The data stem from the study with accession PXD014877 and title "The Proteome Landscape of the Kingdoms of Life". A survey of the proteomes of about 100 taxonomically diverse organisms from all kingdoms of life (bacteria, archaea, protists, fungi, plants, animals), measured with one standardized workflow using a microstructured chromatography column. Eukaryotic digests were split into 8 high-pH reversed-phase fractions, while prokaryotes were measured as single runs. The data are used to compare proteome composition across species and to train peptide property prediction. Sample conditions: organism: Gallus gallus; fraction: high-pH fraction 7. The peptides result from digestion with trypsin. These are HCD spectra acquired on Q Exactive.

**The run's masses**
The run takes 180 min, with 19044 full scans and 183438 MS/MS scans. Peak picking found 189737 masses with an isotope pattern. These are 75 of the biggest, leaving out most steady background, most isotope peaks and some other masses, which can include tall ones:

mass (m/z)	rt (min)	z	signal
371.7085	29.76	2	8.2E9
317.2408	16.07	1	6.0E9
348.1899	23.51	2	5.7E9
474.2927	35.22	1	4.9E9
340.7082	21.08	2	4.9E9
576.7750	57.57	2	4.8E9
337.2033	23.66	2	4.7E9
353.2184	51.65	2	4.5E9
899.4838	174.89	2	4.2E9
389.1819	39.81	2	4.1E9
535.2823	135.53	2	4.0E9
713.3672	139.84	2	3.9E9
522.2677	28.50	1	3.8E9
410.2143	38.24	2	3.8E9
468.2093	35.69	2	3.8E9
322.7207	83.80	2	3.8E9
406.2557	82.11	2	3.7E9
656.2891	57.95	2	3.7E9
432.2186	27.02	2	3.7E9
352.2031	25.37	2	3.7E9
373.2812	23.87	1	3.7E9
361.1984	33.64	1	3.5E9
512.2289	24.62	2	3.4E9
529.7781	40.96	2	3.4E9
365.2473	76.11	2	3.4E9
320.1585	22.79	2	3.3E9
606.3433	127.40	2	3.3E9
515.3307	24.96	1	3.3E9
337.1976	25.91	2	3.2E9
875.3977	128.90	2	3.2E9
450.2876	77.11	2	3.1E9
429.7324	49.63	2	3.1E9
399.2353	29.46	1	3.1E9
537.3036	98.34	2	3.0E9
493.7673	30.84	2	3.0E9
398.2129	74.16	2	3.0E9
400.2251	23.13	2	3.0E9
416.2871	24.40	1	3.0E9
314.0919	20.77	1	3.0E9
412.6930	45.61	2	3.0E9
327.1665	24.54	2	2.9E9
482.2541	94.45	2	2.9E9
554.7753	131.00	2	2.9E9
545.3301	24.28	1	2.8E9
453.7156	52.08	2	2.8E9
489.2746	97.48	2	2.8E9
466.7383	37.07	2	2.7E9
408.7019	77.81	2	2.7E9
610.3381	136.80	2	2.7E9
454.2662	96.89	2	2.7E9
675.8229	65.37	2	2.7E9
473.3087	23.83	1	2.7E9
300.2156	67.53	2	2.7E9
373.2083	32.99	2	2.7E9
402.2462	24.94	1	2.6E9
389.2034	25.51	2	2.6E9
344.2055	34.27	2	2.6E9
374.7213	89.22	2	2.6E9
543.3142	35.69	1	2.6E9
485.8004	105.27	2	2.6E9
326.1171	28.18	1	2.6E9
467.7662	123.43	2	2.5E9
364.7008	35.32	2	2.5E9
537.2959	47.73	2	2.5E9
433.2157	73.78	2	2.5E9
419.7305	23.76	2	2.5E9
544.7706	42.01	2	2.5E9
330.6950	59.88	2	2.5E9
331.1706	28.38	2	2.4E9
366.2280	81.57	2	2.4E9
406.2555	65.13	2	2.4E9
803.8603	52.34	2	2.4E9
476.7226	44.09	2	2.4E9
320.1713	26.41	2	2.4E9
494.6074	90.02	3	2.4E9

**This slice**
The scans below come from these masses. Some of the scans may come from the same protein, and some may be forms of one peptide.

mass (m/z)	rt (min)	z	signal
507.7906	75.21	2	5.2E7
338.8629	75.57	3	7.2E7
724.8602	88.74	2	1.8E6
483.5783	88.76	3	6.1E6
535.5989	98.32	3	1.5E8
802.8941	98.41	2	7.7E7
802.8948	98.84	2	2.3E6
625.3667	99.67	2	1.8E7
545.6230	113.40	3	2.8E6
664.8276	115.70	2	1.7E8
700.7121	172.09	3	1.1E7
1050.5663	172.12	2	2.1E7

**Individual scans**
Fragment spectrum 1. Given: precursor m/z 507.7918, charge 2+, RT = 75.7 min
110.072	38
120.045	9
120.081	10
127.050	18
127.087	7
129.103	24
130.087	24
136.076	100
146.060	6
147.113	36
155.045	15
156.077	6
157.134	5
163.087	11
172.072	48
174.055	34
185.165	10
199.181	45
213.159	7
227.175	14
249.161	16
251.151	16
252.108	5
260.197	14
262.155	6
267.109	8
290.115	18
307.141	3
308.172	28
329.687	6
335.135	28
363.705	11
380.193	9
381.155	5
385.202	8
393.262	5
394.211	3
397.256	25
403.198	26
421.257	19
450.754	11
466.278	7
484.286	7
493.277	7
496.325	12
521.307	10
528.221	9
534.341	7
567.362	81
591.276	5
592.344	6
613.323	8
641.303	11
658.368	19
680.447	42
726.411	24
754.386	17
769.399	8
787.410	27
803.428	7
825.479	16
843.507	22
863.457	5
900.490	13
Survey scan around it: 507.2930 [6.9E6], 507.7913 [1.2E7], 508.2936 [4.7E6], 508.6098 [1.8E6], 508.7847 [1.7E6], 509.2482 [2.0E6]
Suggested sequence: GNYIAVHLK - 0.99
Identified fragments: 110.072 is immonium H, 129.103 is y1-H2O, 130.087 is y1-NH3, 136.076 is immonium Y, 147.113 is y1, 155.045 is b2-NH3, 172.072 is b2, 251.151 is int. HL, 260.197 is y2, 307.141 is a3, 308.172 is int. AVH, 335.135 is b3, 397.256 is y3, 421.257 is int. IAVH, 496.325 is y4, 567.362 is y5, 680.447 is y6, 843.507 is y7

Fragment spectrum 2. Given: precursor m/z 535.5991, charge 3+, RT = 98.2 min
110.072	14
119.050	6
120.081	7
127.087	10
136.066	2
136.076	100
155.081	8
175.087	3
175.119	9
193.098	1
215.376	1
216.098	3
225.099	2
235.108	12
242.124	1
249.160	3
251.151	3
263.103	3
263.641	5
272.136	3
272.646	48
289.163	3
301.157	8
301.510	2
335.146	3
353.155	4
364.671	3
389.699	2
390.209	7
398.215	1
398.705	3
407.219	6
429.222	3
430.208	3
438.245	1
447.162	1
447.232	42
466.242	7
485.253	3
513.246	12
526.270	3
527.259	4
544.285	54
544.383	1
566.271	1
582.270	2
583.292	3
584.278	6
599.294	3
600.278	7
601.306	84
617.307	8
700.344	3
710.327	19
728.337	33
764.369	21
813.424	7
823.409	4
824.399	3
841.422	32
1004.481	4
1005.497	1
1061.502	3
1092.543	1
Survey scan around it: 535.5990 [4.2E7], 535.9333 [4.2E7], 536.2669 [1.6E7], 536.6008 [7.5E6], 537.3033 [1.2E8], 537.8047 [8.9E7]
Suggested sequence: DFIHSQLYGPGTNR - 0.99
Identified fragments: 110.072 is immonium H, 120.081 is immonium F, 127.087 is int. GP-CO, 136.076 is immonium Y, 155.081 is int. GP, 175.119 is y1, 216.098 is int. SQ, 225.099 is int. HS, 235.108 is a2, 251.151 is int. IH, 263.103 is b2, 263.641 is y5-H2O++, 272.136 is y2-NH3, 272.646 is y5++, 289.163 is y2, 301.157 is y6++, 335.146 is int. HSQ-H2O, 353.155 is int. HSQ, 364.671 is b6++, 390.209 is y3, 429.222 is y4-H2O, 430.208 is y4-NH3, 447.232 is y4, 466.242 is int. IHSQ, 485.253 is a4, 513.246 is b4, 526.270 is y5-H2O, 527.259 is y5-NH3, 544.285 is y5, 582.270 is b5-H2O, 583.292 is y6-H2O, 584.278 is y6-NH3, 599.294 is b11-H2O++, 600.278 is b5, 601.306 is y6, 700.344 is a6, 710.327 is b6-H2O, 728.337 is b6, 764.369 is y7, 813.424 is a7, 823.409 is b7-H2O, 824.399 is b7-NH3, 841.422 is b7, 1004.481 is b8, 1061.502 is b9, 1092.543 is y10

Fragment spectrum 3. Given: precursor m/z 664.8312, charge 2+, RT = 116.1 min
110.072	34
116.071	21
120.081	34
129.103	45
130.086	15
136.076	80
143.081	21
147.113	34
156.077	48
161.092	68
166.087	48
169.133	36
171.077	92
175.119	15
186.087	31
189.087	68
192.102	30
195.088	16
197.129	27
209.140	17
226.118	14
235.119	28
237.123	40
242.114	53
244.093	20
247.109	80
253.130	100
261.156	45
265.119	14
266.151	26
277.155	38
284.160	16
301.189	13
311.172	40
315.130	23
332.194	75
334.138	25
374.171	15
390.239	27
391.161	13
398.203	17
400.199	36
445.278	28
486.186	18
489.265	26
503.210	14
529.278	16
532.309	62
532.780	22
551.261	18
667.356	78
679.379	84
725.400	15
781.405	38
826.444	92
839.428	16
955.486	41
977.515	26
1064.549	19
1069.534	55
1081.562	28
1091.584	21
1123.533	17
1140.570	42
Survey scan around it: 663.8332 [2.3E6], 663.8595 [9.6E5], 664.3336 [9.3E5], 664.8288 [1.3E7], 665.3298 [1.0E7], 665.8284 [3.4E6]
Suggested sequence: TSANEFFSIANK - 0.90
Identified fragments: 120.081 is immonium F, 129.103 is y1-H2O, 130.086 is y1-NH3, 147.113 is y1, 161.092 is a2, 171.077 is b2-H2O, 186.087 is int. AN, 189.087 is b2, 242.114 is b3-H2O, 244.093 is int. NE, 261.156 is y2, 315.130 is int. ANE, 332.194 is y3, 374.171 is b4, 391.161 is int. NEF, 445.278 is y4, 486.186 is b5-NH3, 503.210 is b5, 532.309 is y5, 679.379 is y6, 826.444 is y7, 955.486 is y8, 1069.534 is y9, 1123.533 is y10-NH3, 1140.570 is y10

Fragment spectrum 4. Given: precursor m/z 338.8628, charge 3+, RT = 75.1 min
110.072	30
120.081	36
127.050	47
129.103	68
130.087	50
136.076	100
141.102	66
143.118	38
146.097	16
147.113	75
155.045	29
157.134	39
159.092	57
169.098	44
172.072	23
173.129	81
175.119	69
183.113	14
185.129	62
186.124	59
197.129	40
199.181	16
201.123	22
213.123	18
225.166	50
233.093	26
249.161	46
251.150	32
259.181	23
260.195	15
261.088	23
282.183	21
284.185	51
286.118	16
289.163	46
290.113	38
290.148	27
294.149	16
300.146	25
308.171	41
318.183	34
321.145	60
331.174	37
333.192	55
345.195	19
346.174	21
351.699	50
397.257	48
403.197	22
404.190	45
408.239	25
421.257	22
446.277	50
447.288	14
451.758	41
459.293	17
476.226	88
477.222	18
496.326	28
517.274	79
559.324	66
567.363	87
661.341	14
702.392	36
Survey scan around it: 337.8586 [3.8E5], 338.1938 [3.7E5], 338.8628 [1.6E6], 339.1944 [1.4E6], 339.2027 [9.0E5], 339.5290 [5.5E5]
The same neutral mass as scan 1, at another charge. The peaks in common include that scan's b2, y1, y2, y3, y4 and y5.
Suggested sequence: GNYIAVHLK - 0.99
Identified fragments: 110.072 is immonium H, 129.103 is y1-H2O, 130.087 is y1-NH3, 136.076 is immonium Y, 147.113 is y1, 155.045 is b2-NH3, 172.072 is b2, 260.195 is y2, 284.185 is y5++, 308.171 is int. AVH, 397.257 is y3, 421.257 is int. IAVH, 496.326 is y4, 567.363 is y5

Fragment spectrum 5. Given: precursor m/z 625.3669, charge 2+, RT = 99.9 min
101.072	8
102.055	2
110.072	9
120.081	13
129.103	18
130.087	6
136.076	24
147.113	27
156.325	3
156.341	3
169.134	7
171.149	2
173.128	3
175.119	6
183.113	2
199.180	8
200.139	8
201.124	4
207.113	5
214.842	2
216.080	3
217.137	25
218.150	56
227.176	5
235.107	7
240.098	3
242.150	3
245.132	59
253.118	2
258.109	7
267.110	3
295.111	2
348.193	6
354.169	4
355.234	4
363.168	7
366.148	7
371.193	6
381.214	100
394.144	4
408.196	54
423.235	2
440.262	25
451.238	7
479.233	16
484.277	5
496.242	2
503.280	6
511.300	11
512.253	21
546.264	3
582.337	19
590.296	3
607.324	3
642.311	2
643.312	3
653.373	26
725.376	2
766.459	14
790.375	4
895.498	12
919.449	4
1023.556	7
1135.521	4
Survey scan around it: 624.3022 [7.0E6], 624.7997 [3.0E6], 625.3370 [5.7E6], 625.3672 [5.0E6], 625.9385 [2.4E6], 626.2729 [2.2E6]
Suggested sequence: LLQELAAAPPAR - 0.99
Identified fragments: 101.072 is immonium Q, 102.055 is immonium E, 175.119 is y1, 199.180 is a2, 227.176 is b2, 355.234 is b3, 371.193 is int. LQE, 423.235 is y4-NH3, 440.262 is y4, 484.277 is b4, 503.280 is y10-H2O++, 511.300 is y5, 582.337 is y6, 653.373 is y7, 766.459 is y8, 895.498 is y9, 1023.556 is y10

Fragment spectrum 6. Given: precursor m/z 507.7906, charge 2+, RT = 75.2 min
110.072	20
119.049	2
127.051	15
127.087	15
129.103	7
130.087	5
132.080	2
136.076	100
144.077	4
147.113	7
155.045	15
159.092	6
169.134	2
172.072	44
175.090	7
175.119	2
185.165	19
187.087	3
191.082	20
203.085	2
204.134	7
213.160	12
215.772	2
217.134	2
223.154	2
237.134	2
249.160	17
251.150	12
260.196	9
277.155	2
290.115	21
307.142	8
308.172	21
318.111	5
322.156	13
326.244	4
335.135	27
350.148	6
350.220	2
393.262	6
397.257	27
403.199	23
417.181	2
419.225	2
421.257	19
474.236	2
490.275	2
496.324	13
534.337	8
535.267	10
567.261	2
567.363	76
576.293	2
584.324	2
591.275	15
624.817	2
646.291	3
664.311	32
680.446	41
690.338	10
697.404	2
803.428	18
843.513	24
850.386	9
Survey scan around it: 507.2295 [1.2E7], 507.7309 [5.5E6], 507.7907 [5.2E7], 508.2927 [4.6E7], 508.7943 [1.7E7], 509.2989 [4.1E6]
Same neutral mass as scan 4, in a different charge state and at about the same time. Recurring here: scan 4's b2, y1, y2, y3, y4 and y5.
Suggested sequence: GNYIAVHLK - 0.99
Identified fragments: 110.072 is immonium H, 129.103 is y1-H2O, 130.087 is y1-NH3, 136.076 is immonium Y, 144.077 is a2, 147.113 is y1, 155.045 is b2-NH3, 172.072 is b2, 223.154 is int. HL-CO, 237.134 is int. VH, 249.160 is int. YI-CO, 251.150 is int. HL, 260.196 is y2, 277.155 is int. YI, 307.142 is a3, 308.172 is int. AVH, 318.111 is b3-NH3, 335.135 is b3, 350.220 is int. VHL, 397.257 is y3, 421.257 is int. IAVH, 496.324 is y4, 567.363 is y5, 680.446 is y6, 843.513 is y7

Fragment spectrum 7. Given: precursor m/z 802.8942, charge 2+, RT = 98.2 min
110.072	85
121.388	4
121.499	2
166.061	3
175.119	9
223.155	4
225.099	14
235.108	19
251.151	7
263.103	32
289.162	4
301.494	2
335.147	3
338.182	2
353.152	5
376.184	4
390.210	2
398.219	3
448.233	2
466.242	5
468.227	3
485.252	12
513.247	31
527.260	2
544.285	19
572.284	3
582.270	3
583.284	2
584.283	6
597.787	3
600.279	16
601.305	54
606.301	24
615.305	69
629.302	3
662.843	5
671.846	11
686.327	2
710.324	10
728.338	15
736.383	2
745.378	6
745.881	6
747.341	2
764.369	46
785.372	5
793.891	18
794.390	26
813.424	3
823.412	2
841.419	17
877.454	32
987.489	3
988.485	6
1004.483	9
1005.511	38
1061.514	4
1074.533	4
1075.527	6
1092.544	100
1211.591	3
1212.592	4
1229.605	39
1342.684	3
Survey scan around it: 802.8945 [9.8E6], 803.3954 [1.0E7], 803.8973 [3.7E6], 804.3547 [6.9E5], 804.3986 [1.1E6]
The same neutral mass as scan 2, at another charge and at about the same time. Shared peaks include scan 2's b9, y1, y2, y3, y5, y6, y7 and y10.
Suggested sequence: DFIHSQLYGPGTNR - 0.99
Identified fragments: 110.072 is immonium H, 175.119 is y1, 223.155 is int. IH-CO, 225.099 is int. HS, 235.108 is a2, 251.151 is int. IH, 263.103 is b2, 289.162 is y2, 338.182 is int. IHS, 376.184 is b3, 390.210 is y3, 398.219 is int. FIH, 466.242 is int. IHSQ, 485.252 is a4, 513.247 is b4, 527.260 is y5-NH3, 544.285 is y5, 572.284 is a5, 582.270 is b5-H2O, 584.283 is y6-NH3, 600.279 is b5, 601.305 is y6, 606.301 is y11-H2O++, 615.305 is y11++, 662.843 is y12-H2O++, 671.846 is y12++, 710.324 is b6-H2O, 728.338 is b6, 736.383 is y13-H2O++, 745.378 is y13++, 745.881 is y13++ 13C, 747.341 is y7-NH3, 764.369 is y7, 793.891 is parent-H2O++, 794.390 is parent-NH3++, 813.424 is a7, 823.412 is b7-H2O, 841.419 is b7, 877.454 is y8, 988.485 is y9-NH3, 1004.483 is b8, 1005.511 is y9, 1061.514 is b9, 1074.533 is y10-H2O, 1075.527 is y10-NH3, 1092.544 is y10, 1211.591 is y11-H2O, 1229.605 is y11, 1342.684 is y12

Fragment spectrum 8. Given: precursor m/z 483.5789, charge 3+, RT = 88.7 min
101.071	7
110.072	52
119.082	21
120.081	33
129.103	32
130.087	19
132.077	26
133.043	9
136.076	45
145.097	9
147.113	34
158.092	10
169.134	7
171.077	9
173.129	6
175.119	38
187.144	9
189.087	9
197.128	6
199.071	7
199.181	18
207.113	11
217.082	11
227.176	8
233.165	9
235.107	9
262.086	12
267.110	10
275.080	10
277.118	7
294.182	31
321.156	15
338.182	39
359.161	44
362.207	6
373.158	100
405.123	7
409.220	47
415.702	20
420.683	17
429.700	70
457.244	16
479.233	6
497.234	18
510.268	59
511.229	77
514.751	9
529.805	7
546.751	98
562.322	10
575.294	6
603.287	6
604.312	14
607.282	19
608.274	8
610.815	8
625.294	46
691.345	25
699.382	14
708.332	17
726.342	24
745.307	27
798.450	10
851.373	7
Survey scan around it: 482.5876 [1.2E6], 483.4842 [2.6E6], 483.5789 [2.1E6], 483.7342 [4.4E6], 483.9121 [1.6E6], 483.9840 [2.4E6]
Suggested sequence: TC(+57.02)EFIVHSLSQK - 0.90
Identified fragments: 101.071 is immonium Q, 110.072 is immonium H, 120.081 is immonium F, 129.103 is y1-H2O, 130.087 is y1-NH3, 133.043 is immonium C(cam), 147.113 is y1, 262.086 is b2, 362.207 is y3, 529.805 is y9++, 562.322 is y5, 699.382 is y6, 798.450 is y7
Probable co-eluting peptide: HEM(+15.99)PPHIYAITDTAYR, charge 4, m/z 483.48; its peaks: 175.119 is y1, 267.110 is b2, 338.182 is y2, 409.220 is y3, 510.268 is y4, 625.294 is y5, 726.342 is y6, 745.307 is b6

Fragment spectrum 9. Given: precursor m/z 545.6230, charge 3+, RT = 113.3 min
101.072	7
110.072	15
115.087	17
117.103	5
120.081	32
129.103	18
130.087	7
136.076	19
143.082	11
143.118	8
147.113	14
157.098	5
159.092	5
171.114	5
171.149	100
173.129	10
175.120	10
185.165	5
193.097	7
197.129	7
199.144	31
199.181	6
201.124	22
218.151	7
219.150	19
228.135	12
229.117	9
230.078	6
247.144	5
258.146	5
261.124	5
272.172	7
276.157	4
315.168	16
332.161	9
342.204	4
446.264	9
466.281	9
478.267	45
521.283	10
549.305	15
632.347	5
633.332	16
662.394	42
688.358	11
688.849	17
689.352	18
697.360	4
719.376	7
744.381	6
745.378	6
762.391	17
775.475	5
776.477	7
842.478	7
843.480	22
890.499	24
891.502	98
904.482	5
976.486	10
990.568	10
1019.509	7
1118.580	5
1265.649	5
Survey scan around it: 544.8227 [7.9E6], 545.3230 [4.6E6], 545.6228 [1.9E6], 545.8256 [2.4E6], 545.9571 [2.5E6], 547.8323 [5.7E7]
Suggested sequence: AAVQFVDK(+57.02)SWGLEK - 0.90
Identified fragments: 101.072 is immonium Q, 115.087 is a2, 120.081 is immonium F, 129.103 is y1-H2O, 130.087 is y1-NH3, 143.082 is b2, 147.113 is y1, 159.092 is immonium W, 258.146 is y2-H2O, 276.157 is y2, 446.264 is y4, 632.347 is y5, 633.332 is y10++, 688.358 is y11-H2O++, 688.849 is y11-NH3++, 689.352 is y11-NH3++ 13C, 697.360 is y11++, 719.376 is y6, 904.482 is y7, 1019.509 is y8, 1118.580 is y9, 1265.649 is y10

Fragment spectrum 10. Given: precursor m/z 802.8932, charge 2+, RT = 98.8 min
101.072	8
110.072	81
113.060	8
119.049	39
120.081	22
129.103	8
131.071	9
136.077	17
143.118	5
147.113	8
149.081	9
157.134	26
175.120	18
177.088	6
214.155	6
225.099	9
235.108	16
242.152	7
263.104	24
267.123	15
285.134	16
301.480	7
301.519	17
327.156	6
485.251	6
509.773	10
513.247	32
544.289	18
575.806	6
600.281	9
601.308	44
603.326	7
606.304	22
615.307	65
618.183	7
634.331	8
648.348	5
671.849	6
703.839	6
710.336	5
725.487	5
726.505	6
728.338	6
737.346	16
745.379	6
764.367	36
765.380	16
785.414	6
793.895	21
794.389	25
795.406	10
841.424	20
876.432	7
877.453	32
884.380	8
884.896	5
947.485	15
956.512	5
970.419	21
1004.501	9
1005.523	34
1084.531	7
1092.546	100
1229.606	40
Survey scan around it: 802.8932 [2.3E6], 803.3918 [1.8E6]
Same precursor as scan 7. The peaks in common include scan 7's y7, y8, y9, y10, y11, y11++, y12++ and y13++.
Suggested sequence: DFIHSQLYGPGTNR - 0.99
Identified fragments: 101.072 is immonium Q, 110.072 is immonium H, 120.081 is immonium F, 136.077 is immonium Y, 175.120 is y1, 214.155 is int. QL-CO, 225.099 is int. HS, 235.108 is a2, 242.152 is int. QL, 263.104 is b2, 485.251 is a4, 513.247 is b4, 544.289 is y5, 600.281 is b5, 601.308 is y6, 606.304 is y11-H2O++, 615.307 is y11++, 671.849 is y12++, 710.336 is b6-H2O, 728.338 is b6, 745.379 is y13++, 764.367 is y7, 793.895 is parent-H2O++, 794.389 is parent-NH3++, 841.424 is b7, 877.453 is y8, 1005.523 is y9, 1092.546 is y10, 1229.606 is y11

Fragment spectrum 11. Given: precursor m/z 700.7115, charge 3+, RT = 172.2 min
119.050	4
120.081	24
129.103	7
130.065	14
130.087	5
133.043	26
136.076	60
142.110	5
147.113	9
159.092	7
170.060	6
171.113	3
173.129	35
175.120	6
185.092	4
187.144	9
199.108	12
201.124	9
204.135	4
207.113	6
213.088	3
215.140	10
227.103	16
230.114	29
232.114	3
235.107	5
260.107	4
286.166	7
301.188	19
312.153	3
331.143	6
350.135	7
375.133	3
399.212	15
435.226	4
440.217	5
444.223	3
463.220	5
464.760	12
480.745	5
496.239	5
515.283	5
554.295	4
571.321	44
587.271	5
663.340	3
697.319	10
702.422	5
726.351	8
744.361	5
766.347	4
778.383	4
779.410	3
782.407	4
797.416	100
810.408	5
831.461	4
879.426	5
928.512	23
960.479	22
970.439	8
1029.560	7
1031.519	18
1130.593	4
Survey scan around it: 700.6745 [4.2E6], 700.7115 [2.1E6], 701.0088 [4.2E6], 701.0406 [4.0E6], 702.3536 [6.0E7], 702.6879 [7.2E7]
Suggested sequence: LTPSPVDFTITPETLQNVK - 0.90
Identified fragments: 120.081 is immonium F, 129.103 is y1-H2O, 130.087 is y1-NH3, 147.113 is y1, 187.144 is a2, 215.140 is b2, 301.188 is y5++, 464.760 is y8++, 515.283 is y9++, 702.422 is y6, 831.461 is y7, 928.512 is y8, 1029.560 is y9

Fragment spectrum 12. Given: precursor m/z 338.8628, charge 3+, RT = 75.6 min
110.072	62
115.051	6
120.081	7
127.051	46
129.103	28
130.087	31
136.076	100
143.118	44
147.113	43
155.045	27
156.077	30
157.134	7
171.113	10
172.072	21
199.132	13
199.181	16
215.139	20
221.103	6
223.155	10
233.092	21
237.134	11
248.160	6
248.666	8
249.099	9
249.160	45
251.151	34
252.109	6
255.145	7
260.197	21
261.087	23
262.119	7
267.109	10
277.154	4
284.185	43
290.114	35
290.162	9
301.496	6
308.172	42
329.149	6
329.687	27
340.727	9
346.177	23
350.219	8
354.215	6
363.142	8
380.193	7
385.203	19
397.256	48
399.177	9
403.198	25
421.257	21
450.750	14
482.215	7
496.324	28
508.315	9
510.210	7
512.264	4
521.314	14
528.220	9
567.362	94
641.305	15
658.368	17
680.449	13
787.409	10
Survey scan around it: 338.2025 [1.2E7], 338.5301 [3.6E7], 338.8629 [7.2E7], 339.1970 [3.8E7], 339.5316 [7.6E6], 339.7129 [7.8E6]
Same precursor as scan 4. Recurring here: scan 4's b2, y1, y2, y3, y4, y5 and y5++.
Suggested sequence: GNYIAVHLK - 0.99
Identified fragments: 110.072 is immonium H, 129.103 is y1-H2O, 130.087 is y1-NH3, 136.076 is immonium Y, 143.118 is int. AV-CO, 147.113 is y1, 155.045 is b2-NH3, 171.113 is int. AV, 172.072 is b2, 199.132 is y3++, 223.155 is int. HL-CO, 237.134 is int. VH, 248.666 is y4++, 249.160 is int. YI-CO, 251.151 is int. HL, 260.197 is y2, 277.154 is int. YI, 284.185 is y5++, 308.172 is int. AVH, 340.727 is y6++, 350.219 is int. VHL, 397.256 is y3, 421.257 is int. IAVH, 496.324 is y4, 567.362 is y5, 680.449 is y6

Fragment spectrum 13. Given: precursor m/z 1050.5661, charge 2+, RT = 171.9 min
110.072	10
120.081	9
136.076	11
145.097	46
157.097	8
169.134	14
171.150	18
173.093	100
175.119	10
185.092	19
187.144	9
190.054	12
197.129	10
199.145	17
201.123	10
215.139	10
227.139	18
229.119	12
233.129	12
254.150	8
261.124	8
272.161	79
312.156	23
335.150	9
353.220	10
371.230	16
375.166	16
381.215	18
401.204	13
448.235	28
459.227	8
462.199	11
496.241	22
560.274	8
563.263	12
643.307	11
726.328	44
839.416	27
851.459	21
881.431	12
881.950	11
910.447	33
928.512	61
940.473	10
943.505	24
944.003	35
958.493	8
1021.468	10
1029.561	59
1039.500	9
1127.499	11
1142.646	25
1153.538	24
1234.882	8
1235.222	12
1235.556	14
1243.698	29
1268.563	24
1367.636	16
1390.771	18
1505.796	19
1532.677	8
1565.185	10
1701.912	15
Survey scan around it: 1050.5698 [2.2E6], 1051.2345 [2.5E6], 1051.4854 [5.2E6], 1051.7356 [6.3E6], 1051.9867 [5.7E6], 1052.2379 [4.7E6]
The same neutral mass as scan 11, in a different charge state and at about the same time. Recurring here: scan 11's b2, y8 and y9.
Suggested sequence: LTPSPVDFTITPETLQNVK - 0.90
Identified fragments: 120.081 is immonium F, 187.144 is a2, 197.129 is b2-H2O, 215.139 is b2, 312.156 is int. PVD, 381.215 is b4-H2O, 459.227 is int. PVDF, 496.241 is int. PSPVD, 560.274 is int. PVDFT, 643.307 is int. PSPVDF, 851.459 is y15++, 928.512 is y8, 940.473 is b9-H2O, 943.505 is y17++, 944.003 is y17++ 13C, 958.493 is b9, 1029.561 is y9, 1142.646 is y10, 1243.698 is y11, 1390.771 is y12, 1505.796 is y13, 1701.912 is y15

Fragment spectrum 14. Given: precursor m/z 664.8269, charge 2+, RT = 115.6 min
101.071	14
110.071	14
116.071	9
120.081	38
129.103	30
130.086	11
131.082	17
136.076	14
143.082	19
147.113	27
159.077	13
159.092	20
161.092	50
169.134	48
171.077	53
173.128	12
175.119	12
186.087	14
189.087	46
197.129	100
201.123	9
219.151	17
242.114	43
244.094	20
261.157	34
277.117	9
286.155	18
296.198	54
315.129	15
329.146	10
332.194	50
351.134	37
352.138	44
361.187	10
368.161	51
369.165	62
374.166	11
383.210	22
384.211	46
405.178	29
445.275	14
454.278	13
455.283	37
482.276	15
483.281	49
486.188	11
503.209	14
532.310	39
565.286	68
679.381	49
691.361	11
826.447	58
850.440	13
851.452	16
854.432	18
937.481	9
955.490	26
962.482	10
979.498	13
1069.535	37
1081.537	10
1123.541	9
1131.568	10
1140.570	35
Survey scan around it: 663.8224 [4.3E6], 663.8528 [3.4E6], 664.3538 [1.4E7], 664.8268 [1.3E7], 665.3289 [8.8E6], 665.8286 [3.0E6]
The same precursor as scan 3. Shared peaks include that scan's y3, y4, y5, y6, y7, y8, y9 and y10.
Suggested sequence: TSANEFFSIANK - 0.99
Identified fragments: 120.081 is immonium F, 129.103 is y1-H2O, 130.086 is y1-NH3, 147.113 is y1, 161.092 is a2, 171.077 is b2-H2O, 189.087 is b2, 242.114 is b3-H2O, 261.157 is y2, 315.129 is int. ANE, 332.194 is y3, 374.166 is b4, 445.275 is y4, 486.188 is b5-NH3, 503.209 is b5, 532.310 is y5, 679.381 is y6, 826.447 is y7, 937.481 is y8-H2O, 955.490 is y8, 1069.535 is y9, 1123.541 is y10-NH3, 1140.570 is y10

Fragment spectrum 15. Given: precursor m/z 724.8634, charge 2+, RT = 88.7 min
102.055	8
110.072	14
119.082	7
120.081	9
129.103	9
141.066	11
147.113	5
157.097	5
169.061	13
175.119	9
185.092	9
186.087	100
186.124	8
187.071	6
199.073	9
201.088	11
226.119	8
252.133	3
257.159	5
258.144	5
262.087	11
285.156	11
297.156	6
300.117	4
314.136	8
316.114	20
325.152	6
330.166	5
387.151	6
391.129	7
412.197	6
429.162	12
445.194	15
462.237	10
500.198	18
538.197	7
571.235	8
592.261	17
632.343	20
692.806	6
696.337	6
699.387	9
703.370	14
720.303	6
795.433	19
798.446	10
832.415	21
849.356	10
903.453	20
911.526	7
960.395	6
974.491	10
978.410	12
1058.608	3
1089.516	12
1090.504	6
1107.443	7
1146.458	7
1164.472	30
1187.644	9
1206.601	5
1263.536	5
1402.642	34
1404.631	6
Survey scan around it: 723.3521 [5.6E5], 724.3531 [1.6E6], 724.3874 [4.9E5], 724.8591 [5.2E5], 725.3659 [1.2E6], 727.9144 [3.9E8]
The same neutral mass as scan 8, at another charge and at about the same time. Shared peaks include scan 8's b2, y1, y6 and y7.
Suggested sequence: TC(+57.02)EFIVHSLSQK - 0.90
Identified fragments: 102.055 is immonium E, 110.072 is immonium H, 120.081 is immonium F, 129.103 is y1-H2O, 147.113 is y1, 257.159 is y2-H2O, 258.144 is y2-NH3, 262.087 is b2, 391.129 is b3, 538.197 is b4, 699.387 is y6, 798.446 is y7, 911.526 is y8, 1058.608 is y9, 1187.644 is y10

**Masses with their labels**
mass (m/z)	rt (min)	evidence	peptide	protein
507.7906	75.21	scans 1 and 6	GNYIAVHLK	NOL7
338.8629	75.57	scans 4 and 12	GNYIAVHLK	NOL7
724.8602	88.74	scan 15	TC(+57.02)EFIVHSLSQK	DSCR3
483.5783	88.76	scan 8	TC(+57.02)EFIVHSLSQK	DSCR3
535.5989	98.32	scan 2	DFIHSQLYGPGTNR	NOL7
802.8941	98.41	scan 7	DFIHSQLYGPGTNR	NOL7
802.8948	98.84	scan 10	DFIHSQLYGPGTNR	NOL7
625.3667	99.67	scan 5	LLQELAAAPPAR	NOL7
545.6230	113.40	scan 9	AAVQFVDK(+57.02)SWGLEK	NOL7
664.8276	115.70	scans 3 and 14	TSANEFFSIANK	NOL7
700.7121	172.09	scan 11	LTPSPVDFTITPETLQNVK	DSCR3
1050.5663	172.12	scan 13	LTPSPVDFTITPETLQNVK	DSCR3

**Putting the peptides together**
- Scans 1, 2, 3, 4, 5, 6, 7, 9, 10, 12 and 14: 5 peptides of Nucleolar protein 7 (NOL7, A0A8V0Y1T2). These scans cover residues 84-95, 141-149, 163-188 and 195-208 of its 228 residues.
- Scans 8, 11, 13 and 15: 2 peptides of Vacuolar protein sorting-associated protein 26C (DSCR3, E1BSI1). These scans cover residues 136-147 and 150-168 of its 297 residues.